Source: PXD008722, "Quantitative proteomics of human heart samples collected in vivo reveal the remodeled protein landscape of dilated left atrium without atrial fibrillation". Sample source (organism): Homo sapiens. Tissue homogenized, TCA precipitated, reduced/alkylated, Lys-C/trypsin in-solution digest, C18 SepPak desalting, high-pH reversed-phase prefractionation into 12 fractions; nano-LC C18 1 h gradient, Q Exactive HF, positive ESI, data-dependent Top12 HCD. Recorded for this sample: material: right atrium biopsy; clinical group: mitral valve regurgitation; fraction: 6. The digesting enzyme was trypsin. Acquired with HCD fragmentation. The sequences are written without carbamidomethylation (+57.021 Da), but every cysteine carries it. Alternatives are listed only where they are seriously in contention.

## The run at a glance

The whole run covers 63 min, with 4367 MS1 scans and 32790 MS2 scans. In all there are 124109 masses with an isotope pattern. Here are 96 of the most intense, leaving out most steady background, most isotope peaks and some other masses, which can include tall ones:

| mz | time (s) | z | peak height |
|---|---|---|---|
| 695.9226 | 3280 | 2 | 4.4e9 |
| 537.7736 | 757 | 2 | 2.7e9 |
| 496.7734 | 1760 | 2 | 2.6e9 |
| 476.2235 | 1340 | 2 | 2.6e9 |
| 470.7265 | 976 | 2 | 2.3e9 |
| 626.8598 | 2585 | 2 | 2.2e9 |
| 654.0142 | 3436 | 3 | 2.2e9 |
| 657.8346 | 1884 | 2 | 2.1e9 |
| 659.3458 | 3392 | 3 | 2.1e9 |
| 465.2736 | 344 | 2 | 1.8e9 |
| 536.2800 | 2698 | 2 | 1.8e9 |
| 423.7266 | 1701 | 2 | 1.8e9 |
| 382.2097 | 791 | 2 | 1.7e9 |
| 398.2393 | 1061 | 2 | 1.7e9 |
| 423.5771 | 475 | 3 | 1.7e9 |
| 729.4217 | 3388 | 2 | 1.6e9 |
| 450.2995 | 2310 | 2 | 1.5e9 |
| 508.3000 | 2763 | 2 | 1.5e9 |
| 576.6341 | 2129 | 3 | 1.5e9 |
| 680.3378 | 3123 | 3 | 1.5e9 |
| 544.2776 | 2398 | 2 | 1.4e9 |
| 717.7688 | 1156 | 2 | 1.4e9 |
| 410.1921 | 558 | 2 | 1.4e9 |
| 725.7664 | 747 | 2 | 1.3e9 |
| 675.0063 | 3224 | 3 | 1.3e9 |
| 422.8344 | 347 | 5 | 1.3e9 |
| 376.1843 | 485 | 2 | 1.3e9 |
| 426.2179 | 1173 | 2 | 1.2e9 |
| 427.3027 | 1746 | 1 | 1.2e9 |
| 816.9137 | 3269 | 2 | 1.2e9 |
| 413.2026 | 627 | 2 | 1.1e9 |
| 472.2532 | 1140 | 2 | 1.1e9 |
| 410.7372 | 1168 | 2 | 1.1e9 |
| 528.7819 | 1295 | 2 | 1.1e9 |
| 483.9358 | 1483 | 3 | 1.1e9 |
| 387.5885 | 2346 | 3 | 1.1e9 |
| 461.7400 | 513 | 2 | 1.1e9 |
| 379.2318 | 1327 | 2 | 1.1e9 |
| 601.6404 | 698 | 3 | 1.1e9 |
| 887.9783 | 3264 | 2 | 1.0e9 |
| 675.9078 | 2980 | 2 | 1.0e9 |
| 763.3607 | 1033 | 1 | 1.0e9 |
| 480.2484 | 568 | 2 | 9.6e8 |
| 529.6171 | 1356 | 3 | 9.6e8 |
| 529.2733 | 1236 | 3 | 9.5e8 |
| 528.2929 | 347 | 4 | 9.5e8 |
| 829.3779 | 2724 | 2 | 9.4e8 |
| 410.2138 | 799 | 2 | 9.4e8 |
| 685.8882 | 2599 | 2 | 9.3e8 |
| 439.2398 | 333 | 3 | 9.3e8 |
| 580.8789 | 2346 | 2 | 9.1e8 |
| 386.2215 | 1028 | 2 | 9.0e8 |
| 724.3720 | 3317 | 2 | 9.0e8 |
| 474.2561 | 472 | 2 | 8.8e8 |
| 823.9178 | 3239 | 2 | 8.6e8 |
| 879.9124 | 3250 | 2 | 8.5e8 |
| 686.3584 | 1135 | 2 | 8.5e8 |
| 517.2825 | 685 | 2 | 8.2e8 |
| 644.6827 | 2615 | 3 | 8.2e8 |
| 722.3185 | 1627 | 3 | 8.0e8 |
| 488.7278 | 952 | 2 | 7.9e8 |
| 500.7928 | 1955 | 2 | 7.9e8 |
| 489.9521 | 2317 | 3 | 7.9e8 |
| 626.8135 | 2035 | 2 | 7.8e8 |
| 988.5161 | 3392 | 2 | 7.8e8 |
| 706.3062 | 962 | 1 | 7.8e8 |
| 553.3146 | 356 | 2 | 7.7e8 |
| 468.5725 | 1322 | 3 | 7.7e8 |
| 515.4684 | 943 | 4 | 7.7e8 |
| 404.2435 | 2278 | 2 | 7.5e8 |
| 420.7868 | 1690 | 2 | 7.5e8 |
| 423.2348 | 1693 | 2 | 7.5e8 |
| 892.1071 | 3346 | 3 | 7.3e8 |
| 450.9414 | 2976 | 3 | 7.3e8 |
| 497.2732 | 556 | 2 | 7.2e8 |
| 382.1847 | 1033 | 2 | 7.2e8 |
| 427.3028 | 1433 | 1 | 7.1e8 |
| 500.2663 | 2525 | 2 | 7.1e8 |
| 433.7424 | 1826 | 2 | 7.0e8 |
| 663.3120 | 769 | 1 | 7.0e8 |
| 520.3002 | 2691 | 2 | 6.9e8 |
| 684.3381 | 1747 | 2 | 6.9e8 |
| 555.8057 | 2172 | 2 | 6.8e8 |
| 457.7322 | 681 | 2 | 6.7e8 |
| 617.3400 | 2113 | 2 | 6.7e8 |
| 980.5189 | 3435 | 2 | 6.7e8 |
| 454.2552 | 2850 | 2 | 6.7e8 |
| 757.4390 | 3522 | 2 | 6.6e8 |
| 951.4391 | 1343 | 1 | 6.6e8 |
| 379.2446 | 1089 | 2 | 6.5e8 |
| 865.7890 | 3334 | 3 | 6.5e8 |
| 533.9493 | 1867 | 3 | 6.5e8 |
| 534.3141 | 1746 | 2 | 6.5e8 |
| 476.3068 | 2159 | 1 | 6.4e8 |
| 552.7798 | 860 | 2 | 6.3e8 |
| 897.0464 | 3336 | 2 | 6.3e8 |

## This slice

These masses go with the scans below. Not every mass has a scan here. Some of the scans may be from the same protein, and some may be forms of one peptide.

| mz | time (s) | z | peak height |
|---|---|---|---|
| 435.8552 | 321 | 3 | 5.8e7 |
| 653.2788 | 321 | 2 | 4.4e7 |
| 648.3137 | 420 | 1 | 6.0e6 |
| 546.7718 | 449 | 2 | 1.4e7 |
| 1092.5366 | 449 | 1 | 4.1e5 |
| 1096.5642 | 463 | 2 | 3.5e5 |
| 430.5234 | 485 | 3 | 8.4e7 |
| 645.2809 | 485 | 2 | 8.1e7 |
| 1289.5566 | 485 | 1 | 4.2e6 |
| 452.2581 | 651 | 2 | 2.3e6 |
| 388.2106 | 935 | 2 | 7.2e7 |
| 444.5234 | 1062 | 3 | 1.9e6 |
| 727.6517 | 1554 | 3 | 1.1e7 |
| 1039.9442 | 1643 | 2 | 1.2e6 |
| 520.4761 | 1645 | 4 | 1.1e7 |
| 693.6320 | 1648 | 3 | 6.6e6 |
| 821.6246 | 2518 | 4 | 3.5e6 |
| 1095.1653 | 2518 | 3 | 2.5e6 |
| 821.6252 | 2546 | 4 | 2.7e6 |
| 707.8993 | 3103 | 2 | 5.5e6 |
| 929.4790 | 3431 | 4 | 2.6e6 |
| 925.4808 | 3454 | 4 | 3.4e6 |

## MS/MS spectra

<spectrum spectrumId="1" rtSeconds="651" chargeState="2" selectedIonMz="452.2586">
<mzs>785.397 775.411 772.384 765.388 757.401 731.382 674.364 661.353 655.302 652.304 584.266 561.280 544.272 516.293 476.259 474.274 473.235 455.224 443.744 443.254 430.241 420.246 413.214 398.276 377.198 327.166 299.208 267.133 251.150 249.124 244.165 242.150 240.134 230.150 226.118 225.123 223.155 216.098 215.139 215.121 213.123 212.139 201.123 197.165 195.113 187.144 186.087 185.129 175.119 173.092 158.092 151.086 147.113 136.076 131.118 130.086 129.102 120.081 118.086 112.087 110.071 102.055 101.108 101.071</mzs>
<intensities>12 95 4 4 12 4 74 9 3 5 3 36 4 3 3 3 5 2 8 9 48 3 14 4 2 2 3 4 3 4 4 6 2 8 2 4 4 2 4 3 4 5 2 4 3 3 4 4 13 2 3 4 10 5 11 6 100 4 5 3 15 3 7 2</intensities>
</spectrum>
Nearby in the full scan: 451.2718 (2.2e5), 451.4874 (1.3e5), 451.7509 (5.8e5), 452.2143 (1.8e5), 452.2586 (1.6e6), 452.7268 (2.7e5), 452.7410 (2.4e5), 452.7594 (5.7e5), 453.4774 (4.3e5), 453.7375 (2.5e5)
Peptide candidates:
1. KTIMPGTR 99%
Labelled peaks: y7 at 775.411; y6 at 674.364; y4 at 430.241; y5 at 561.280; y4-NH3 at 413.214; y1 at 175.119; y7-H2O at 757.401; precursor-H2O²⁺ at 443.254; precursor-NH3²⁺ at 443.744; b2 at 230.150; a1 at 101.108; b2-H2O at 212.139; internal TI at 215.139; b2-NH3 at 213.123; internal TI-CO at 187.144; b4 at 474.274; imm R-NH3 at 112.087; y1-NH3 at 158.092

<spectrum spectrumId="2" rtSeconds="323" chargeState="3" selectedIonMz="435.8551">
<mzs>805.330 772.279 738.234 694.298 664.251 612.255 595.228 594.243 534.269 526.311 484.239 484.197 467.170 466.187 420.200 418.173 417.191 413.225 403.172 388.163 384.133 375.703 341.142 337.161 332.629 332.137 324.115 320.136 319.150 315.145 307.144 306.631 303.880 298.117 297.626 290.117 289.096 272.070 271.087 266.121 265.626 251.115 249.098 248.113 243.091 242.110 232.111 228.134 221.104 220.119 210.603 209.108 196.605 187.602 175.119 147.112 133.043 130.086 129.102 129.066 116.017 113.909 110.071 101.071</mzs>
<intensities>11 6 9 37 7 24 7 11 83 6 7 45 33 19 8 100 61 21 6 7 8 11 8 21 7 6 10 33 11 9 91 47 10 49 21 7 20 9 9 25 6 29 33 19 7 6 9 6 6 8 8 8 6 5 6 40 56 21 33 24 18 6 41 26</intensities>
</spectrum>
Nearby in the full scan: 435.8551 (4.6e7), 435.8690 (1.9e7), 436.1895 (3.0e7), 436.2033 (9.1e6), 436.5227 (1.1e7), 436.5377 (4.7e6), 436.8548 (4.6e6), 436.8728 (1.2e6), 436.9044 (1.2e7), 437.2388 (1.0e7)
Peptide candidates:
1. QHAM[Oxidation]QCVQCK 99%
Labelled peaks: y3-NH3 at 418.173; y2 at 307.144; y4 at 534.269; y3-H2O at 417.191; imm C(cam) at 133.043; b5-NH3²⁺ at 298.117; b5²⁺ at 306.631; b4 at 484.197; imm H at 110.071; y1 at 147.112; y5 at 694.298; b3-NH3 at 320.136; y1-H2O at 129.102; b2-NH3 at 249.098; b4-NH3 at 467.170; a1 at 101.071; b2 at 266.121; b5 at 612.255; b3 at 337.161; b5-H2O²⁺ at 297.626; y1-NH3 at 130.086; internal QC at 289.096; b4-H2O at 466.187; b2-H2O at 248.113; b5-H2O at 594.243; b3-H2O at 319.150; y6-NH3 at 805.330; b4-CH4SO at 420.200; b5-NH3 at 595.228; internal QCV at 388.163; y2-NH3 at 290.117; y6-NH3²⁺ at 403.172; internal VQ at 228.134; b6 at 772.279

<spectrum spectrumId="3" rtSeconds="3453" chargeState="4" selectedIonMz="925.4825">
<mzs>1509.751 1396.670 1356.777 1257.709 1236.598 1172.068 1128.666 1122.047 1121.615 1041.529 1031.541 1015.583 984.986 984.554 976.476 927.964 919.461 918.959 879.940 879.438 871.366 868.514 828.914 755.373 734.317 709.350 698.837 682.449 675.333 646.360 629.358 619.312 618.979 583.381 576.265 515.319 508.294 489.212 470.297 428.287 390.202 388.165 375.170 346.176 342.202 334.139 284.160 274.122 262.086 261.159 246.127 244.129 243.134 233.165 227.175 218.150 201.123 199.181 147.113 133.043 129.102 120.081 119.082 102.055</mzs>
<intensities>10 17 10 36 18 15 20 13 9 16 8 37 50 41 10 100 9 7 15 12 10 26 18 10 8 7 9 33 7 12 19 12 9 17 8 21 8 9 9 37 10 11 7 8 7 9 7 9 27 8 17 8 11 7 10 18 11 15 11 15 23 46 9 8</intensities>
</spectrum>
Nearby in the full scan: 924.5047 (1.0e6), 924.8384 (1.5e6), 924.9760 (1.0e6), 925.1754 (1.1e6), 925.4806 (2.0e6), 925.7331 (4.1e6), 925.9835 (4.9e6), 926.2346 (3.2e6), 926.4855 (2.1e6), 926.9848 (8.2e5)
Peptide candidates:
1. LLDKLVGEFLEVTCINPTFICDHPQIMSPLAK 99%
Labelled peaks: y16²⁺ at 927.964; y17²⁺ at 984.986; imm F at 120.081; y9 at 984.554; b9 at 1015.583; y4 at 428.287; b11 at 1257.709; b6 at 682.449; internal TC at 262.086; b8 at 868.514; y1-H2O at 129.102; y5 at 515.319; b10 at 1128.666; b11²⁺ at 629.358; y2 at 218.150; y14²⁺ at 828.914; b5 at 583.381; internal CI-CO at 246.127; y12 at 1396.670; y18²⁺ at 1041.529; a2 at 199.181; y15²⁺ iso1 at 879.940; imm C(cam) at 133.043; y20²⁺ at 1172.068; y16³⁺ iso1 at 619.312; y15²⁺ at 879.438; y6 at 646.360; y2-NH3 at 201.123; internal CIN at 388.165; y1 at 147.113; internal LE at 243.134; b2 at 227.175; y17-NH3²⁺ at 976.476; b12 at 1356.777; internal EFL at 390.202; y13 at 1509.751; y16³⁺ at 618.979; internal CI at 274.122; y10 at 1121.615; y12²⁺ at 698.837; b4 at 470.297; internal GEF at 334.139; internal TCIN at 489.212; y16-NH3²⁺ at 919.461; imm E at 102.055; internal FL at 261.159; b9²⁺ at 508.294; internal PTF at 346.176; internal DK at 244.129; internal PTFICD at 734.317; internal FL-CO at 233.165; y16-H2O²⁺ at 918.959; internal TCI at 375.170; b3 at 342.202

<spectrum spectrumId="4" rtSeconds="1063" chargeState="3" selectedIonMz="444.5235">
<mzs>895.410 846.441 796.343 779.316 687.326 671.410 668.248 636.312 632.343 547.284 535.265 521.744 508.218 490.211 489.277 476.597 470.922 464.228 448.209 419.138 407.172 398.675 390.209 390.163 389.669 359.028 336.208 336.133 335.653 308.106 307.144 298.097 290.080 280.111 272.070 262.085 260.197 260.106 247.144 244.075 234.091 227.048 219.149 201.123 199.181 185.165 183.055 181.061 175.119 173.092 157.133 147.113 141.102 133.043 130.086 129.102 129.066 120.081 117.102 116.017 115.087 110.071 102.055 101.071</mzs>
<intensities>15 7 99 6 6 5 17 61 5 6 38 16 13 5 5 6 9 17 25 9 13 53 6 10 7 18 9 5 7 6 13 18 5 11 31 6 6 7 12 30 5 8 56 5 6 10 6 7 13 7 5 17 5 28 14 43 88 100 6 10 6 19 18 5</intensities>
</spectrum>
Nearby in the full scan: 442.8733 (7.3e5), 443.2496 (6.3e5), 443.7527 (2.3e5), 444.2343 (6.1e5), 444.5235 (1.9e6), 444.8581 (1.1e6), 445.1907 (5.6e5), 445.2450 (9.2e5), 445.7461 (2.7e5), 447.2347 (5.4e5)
Peptide candidates:
1. ECFVCTACR[Deamidated]K 60%
Labelled peaks: imm F at 120.081; y6 at 796.343; y5 at 636.312; internal FV-CO at 219.149; y6²⁺ at 398.675; y1-H2O at 129.102; y4 at 535.265; b2-H2O at 272.070; imm C(cam) at 133.043; y7²⁺ at 448.209; a1 at 102.055; y3 at 464.228; y1 at 147.113; y8²⁺ at 521.744; y7 at 895.410; y1-NH3 at 130.086; internal CFV at 407.172; internal FVCT at 508.218; internal FV at 247.144; internal CF-CO at 280.111; y6-NH3²⁺ at 390.163; b3-H2O at 419.138; y6-H2O²⁺ at 389.669; internal TA at 173.092; internal VC at 260.106; a2 at 262.085; internal CF at 308.106; y6-NH3 at 779.316; internal TACR[Deamidated] at 490.211; b2 at 290.080

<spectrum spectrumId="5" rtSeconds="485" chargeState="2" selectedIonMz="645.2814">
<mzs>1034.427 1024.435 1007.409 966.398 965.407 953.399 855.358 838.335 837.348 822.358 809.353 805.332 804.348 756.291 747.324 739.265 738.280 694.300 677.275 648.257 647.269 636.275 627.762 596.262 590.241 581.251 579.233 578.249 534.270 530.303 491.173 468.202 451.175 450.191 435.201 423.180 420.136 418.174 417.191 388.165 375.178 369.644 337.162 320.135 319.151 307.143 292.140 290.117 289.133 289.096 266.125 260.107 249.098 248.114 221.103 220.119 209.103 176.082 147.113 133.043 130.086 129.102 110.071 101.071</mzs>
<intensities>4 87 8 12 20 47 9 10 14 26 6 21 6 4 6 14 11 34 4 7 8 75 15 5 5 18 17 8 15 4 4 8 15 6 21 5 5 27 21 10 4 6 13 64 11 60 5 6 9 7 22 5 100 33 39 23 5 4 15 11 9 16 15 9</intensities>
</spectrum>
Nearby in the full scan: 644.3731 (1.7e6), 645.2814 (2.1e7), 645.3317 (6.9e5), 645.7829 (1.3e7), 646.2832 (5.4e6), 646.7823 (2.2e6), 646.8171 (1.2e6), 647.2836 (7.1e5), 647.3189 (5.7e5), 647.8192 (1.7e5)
Against scan 2, the neutral mass is about 16.00 Da lighter. Shared peaks include scan 2's b2, b3, y1, y2, y4 and y5. Moved by the same mass: that scan's b4 to 468.202, b5 to 596.262, b6 to 756.291.
Peptide candidates:
1. QHAMQCVQCK 99%
Labelled peaks: b2-NH3 at 249.098; y8 at 1024.435; precursor-H2O²⁺ at 636.275; b3-NH3 at 320.135; y2 at 307.143; y7 at 953.399; y5 at 694.300; b2-H2O at 248.114; y3-NH3 at 418.174; y6 at 822.358; b2 at 266.125; y3 at 435.201; y3-H2O at 417.191; y6-NH3 at 805.332; b8-H2O at 965.407; y9²⁺ at 581.251; b5-NH3 at 579.233; y1-H2O at 129.102; b4-NH3 at 451.175; y1 at 147.113; y4 at 534.270; imm H at 110.071; b6-NH3 at 739.265; b7-H2O at 837.348; b3 at 337.162; b8-NH3 at 966.398; imm C(cam) at 133.043; b6-H2O at 738.280; b3-H2O at 319.151; b7-NH3 at 838.335; internal QCV at 388.165; a1 at 101.071; y2-H2O at 289.133; b7 at 855.358; y1-NH3 at 130.086; b5-H2O at 578.249; b4 at 468.202; y8-NH3 at 1007.409; internal QC at 289.096; y2-NH3 at 290.117; b4-H2O at 450.191; b6-H2O²⁺ at 369.644; internal HA at 209.103; internal MQ at 260.107; internal MQC at 420.136; b5 at 596.262; internal AMQC at 491.173; b6 at 756.291; y5-NH3 at 677.275

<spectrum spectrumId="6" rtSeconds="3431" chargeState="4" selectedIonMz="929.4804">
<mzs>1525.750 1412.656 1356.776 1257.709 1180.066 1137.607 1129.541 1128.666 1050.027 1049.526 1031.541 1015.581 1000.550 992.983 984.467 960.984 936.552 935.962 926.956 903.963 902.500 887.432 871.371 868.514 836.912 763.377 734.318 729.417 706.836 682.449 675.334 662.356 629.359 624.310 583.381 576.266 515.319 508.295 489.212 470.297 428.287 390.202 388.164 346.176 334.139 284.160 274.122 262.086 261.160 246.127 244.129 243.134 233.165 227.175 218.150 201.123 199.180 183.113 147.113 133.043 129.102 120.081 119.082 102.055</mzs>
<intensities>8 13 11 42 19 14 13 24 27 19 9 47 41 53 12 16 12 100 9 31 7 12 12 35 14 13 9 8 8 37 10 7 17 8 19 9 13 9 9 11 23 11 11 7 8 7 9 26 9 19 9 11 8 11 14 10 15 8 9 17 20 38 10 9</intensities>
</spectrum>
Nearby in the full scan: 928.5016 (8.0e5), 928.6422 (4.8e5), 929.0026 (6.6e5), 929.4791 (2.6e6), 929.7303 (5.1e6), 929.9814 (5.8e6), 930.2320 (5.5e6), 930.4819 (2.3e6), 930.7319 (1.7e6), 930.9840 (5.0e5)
Relative to scan 3, the neutral mass is about 15.99 Da heavier. The peaks in common include scan 3's b10, b11, b11²⁺, b12, y1, y2, y4 and y5. Shifted by that mass, divided by the ion's charge: that scan's y6 to 662.356, y9 to 1000.550, y10 to 1137.607, y12 to 1412.656, y12²⁺ to 706.836.
Peptide candidates:
1. LLDKLVGEFLEVTCINPTFICDHPQIM[Oxidation]SPLAK 99%
Labelled peaks: y16²⁺ at 935.962; y17²⁺ at 992.983; b9 at 1015.581; b11 at 1257.709; y9 at 1000.550; imm F at 120.081; b6 at 682.449; b8 at 868.514; y16-CH4SO²⁺ at 903.963; y18²⁺ iso1 at 1050.027; internal TC at 262.086; b10 at 1128.666; y4 at 428.287; y1-H2O at 129.102; b5 at 583.381; internal CI-CO at 246.127; y20²⁺ at 1180.066; y18²⁺ at 1049.526; imm C(cam) at 133.043; b11²⁺ at 629.359; y17-CH4SO²⁺ at 960.984; a2 at 199.180; y14²⁺ at 836.912; y10 at 1137.607; y2 at 218.150; y19²⁺ at 1129.541; y5 at 515.319; y13²⁺ at 763.377; y12 at 1412.656; y9-CH4SO at 936.552; y15²⁺ at 887.432; y17-NH3²⁺ at 984.467; internal LE at 243.134; b12 at 1356.776; internal CIN at 388.164; internal EFL at 390.202; b4 at 470.297; b2 at 227.175; y2-NH3 at 201.123; b9²⁺ at 508.295; internal FL at 261.160; y16-H2O²⁺ at 926.956; internal PTFICD at 734.318; y1 at 147.113; internal DK at 244.129; imm E at 102.055; internal CI at 274.122; internal TCIN at 489.212; y12²⁺ at 706.836; y13 at 1525.750; b13²⁺ at 729.417; internal FL-CO at 233.165; internal GEF at 334.139; y16³⁺ at 624.310; internal PTF at 346.176; y6 at 662.356

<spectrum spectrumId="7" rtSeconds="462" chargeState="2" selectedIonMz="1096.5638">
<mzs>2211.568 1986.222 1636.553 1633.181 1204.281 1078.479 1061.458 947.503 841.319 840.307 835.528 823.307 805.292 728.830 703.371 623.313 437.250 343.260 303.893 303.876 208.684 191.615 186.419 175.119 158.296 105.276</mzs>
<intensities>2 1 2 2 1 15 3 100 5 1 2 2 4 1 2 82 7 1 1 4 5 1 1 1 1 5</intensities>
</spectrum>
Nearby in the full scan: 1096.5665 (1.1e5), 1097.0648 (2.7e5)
Peptide candidates: no peptide assigned

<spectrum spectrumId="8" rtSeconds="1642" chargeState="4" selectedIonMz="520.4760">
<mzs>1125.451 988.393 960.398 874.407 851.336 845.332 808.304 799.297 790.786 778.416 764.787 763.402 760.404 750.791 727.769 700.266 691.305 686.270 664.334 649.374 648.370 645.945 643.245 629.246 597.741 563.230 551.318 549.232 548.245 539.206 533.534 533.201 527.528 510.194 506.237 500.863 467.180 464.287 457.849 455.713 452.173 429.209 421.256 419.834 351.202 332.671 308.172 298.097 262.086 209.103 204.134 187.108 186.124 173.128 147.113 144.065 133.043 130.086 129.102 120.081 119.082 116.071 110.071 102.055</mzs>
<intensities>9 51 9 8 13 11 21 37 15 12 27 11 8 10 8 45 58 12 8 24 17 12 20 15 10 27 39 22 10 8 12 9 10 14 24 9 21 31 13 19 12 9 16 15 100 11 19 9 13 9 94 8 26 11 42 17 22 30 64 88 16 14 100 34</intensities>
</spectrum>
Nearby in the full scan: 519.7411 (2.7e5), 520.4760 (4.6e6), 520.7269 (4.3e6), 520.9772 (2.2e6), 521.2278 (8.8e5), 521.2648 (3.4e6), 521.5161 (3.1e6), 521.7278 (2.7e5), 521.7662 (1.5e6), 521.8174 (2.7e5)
Peptide candidates:
1. [Acetyl]-TERFDCHHCNESLFGK 99%
Labelled peaks: imm H at 110.071; y3 at 351.202; y2 at 204.134; imm F at 120.081; y1-H2O at 129.102; b5 at 691.305; b7 at 988.393; b10²⁺ at 700.266; y1 at 147.113; y5 at 551.318; b12-H2O²⁺ at 799.297; imm E at 102.055; y4 at 464.287; y1-NH3 at 130.086; b8²⁺ at 563.230; b11²⁺ at 764.787; y2-H2O at 186.124; imm C(cam) at 133.043; b12²⁺ at 808.304; b10³⁺ at 467.180; b9²⁺ at 643.245; b1 at 144.065; a1 at 116.071; b11³⁺ at 510.194; b6 at 851.336; y15³⁺ at 645.945; internal ERFD at 548.245; b8 at 1125.451; b3 at 429.209; a7 at 960.398; internal CH at 298.097; y2-NH3 at 187.108; b12³⁺ at 539.206

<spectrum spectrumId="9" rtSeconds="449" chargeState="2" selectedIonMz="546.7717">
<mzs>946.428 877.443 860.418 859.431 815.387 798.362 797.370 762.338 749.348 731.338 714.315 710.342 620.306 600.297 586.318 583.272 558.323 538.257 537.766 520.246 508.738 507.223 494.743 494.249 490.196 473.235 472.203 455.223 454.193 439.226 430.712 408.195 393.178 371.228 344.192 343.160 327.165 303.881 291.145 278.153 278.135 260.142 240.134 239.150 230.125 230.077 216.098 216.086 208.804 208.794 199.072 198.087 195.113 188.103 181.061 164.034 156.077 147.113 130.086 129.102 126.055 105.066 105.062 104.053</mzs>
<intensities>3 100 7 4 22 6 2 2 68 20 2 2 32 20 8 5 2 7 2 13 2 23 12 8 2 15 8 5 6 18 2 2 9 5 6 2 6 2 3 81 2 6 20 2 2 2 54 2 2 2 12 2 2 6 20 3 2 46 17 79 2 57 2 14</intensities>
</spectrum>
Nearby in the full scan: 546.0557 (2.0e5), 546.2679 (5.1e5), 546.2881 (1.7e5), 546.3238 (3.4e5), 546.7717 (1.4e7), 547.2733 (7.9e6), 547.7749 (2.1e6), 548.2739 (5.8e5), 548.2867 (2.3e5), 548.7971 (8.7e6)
Peptide candidates:
1. SQKEINDMK 99%
Labelled peaks: y7 at 877.443; y2 at 278.153; y1-H2O at 129.102; y6 at 749.348; b2 at 216.098; y1 at 147.113; y5 at 620.306; y4 at 507.223; b7 at 815.387; y6-H2O at 731.338; y7²⁺ at 439.226; y1-NH3 at 130.086; b4 at 473.235; imm M at 104.053; b2-NH3 at 199.072; y8-NH3²⁺ at 494.743; y3 at 393.178; b5 at 586.318; internal EIND at 472.203; y8-H2O²⁺ at 494.249; precursor-NH3²⁺ at 538.257; y7-NH3 at 860.418; a2 at 188.103; b7-NH3 at 798.362; b3 at 344.192; y2-H2O at 260.142; b3-NH3 at 327.165; b4-H2O at 455.223; internal KEI at 371.228; y7-H2O at 859.431; b8 at 946.428; b7²⁺ at 408.195; precursor-H2O²⁺ at 537.766; internal IND at 343.160; b7-H2O at 797.370; y7-NH3²⁺ at 430.712; b2-H2O at 198.087; internal ND at 230.077; a5 at 558.323; y4-NH3 at 490.196

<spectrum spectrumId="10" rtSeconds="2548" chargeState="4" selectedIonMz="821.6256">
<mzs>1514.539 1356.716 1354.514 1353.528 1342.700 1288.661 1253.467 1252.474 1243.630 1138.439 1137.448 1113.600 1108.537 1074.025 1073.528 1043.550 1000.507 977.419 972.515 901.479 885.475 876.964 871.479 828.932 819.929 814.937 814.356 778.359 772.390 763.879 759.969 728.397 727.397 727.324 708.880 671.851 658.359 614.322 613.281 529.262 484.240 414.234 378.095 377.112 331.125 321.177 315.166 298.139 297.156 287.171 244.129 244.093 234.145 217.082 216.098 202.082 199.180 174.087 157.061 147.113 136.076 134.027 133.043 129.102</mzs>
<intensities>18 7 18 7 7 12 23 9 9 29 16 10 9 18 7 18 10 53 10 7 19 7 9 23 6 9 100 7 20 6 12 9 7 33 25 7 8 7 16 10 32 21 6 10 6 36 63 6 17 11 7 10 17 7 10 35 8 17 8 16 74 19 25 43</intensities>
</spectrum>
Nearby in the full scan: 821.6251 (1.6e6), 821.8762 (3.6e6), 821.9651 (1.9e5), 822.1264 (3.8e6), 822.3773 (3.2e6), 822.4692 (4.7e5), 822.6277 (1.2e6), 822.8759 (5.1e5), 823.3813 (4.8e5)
Peptide candidates: unidentified

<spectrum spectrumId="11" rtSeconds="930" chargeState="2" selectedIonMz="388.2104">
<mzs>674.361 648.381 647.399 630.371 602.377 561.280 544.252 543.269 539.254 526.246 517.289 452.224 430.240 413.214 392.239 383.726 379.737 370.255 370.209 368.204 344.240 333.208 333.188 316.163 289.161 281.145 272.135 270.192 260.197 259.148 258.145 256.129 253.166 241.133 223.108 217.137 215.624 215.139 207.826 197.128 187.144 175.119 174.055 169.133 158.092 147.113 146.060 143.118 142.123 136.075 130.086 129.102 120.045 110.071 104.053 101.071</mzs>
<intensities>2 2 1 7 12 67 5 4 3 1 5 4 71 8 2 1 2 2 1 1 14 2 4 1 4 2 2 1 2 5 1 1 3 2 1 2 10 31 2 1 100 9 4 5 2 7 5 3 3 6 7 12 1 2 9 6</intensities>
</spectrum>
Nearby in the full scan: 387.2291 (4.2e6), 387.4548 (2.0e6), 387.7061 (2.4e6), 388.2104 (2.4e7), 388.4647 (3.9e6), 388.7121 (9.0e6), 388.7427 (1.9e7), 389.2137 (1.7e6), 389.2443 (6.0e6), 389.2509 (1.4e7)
Relative to scan 1, this peptide measures about 128.10 Da lighter. The peaks in common include scan 1's y1, y4, y5 and y6.
Peptide candidates:
1. TIMPGTR 98%
Labelled peaks: a2 at 187.144; y4 at 430.240; y5 at 561.280; b2 at 215.139; y4²⁺ at 215.624; imm M at 104.053; y1 at 175.119; y4-NH3 at 413.214; y5-NH3 at 544.252; y5-H2O at 543.269; y3 at 333.188; y6 at 674.361; y5²⁺ at 281.145; y5-H2O²⁺ at 272.135; y1-NH3 at 158.092; b2-H2O at 197.128; internal PGT at 256.129; y3-NH3 at 316.163

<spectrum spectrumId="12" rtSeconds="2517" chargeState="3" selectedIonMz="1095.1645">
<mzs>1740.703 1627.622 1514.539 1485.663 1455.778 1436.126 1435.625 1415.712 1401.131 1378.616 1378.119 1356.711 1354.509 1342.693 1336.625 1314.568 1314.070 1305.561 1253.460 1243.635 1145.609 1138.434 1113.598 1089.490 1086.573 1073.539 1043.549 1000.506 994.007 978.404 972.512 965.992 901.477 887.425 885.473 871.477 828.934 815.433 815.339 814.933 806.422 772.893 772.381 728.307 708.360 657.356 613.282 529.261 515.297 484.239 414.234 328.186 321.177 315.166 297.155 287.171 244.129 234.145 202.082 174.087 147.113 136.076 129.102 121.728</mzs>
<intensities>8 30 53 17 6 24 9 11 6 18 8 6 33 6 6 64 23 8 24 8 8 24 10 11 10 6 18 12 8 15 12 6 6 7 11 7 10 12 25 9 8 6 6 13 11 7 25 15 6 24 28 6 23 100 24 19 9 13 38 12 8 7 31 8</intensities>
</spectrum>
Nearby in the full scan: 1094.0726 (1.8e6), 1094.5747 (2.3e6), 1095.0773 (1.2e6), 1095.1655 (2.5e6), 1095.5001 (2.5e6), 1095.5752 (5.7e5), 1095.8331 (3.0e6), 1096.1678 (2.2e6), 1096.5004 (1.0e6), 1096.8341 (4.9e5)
Peptide candidates:
1. NSLVDKPFAAKEDQLLCTDCYSN[Deamidated]EYSSK 99%
Labelled peaks: b3 at 315.166; y22²⁺ iso1 at 1314.568; y12 at 1514.539; b2 at 202.082; y11 at 1354.509; y1-H2O at 129.102; y13 at 1627.622; b4 at 414.234; y7 at 815.339; y5 at 613.282; y10 at 1253.460; y9 at 1138.434; y4 at 484.239; y24²⁺ iso1 at 1436.126; b3-H2O at 297.155; y3 at 321.177; y22²⁺ at 1314.070; a3 at 287.171; b10 at 1043.549; y23²⁺ iso1 at 1378.616; b5 at 529.261; y8 at 978.404; y6 at 728.307; y2 at 234.145; b9 at 972.512; a2 at 174.087; precursor-NH3³⁺ at 1089.490; b13 at 1415.712; b13²⁺ at 708.360; b16²⁺ at 885.473; b15²⁺ at 828.934; y24²⁺ at 1435.625; internal DK at 244.129; y22-NH3²⁺ at 1305.561; y23²⁺ at 1378.119; y14 at 1740.703; y1 at 147.113; b6 at 657.356; imm Y at 136.076; internal PFAAK at 515.297; b8 at 901.477; internal LVD at 328.186

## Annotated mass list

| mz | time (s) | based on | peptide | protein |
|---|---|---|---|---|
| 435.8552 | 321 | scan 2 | QHAM[Oxidation]QCVQCK | FHL2 |
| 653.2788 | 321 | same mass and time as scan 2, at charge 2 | QHAM[Oxidation]QCVQCK | FHL2 |
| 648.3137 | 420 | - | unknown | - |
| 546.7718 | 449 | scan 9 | SQKEINDMK | CKAP4 |
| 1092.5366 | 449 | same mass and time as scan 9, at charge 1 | SQKEINDMK | CKAP4 |
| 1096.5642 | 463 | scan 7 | unknown | - |
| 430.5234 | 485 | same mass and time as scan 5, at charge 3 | QHAMQCVQCK | FHL2 |
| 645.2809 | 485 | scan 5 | QHAMQCVQCK | FHL2 |
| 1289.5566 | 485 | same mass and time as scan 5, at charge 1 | QHAMQCVQCK | FHL2 |
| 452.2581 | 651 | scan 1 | KTIMPGTR | FHL2 |
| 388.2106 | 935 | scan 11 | TIMPGTR | FHL2 |
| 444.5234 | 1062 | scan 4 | ECFVCTACR[Deamidated]K (uncertain) | FHL2, if the peptide is right |
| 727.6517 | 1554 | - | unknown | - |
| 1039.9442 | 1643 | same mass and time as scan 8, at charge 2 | [Acetyl]-TERFDCHHCNESLFGK | FHL2 |
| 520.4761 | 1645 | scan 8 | [Acetyl]-TERFDCHHCNESLFGK | FHL2 |
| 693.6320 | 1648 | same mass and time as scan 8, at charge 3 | [Acetyl]-TERFDCHHCNESLFGK | FHL2 |
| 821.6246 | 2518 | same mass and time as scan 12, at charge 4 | NSLVDKPFAAKEDQLLCTDCYSN[Deamidated]EYSSK | FHL2 |
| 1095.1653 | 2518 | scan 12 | NSLVDKPFAAKEDQLLCTDCYSN[Deamidated]EYSSK | FHL2 |
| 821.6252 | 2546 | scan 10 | unknown | - |
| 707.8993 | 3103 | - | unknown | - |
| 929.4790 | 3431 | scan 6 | LLDKLVGEFLEVTCINPTFICDHPQIM[Oxidation]SPLAK | KARS1 |
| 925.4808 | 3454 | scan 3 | LLDKLVGEFLEVTCINPTFICDHPQIMSPLAK | KARS1 |

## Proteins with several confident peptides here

- Scans 1, 2, 5, 8, 11 and 12: 5 peptides of Four and a half LIM domains protein 2 (FHL2, Q14192). These scans cover residues 2-17, 73-100, 106-113 and 157-166 of its 279 residues. Scan 4 may belong here too.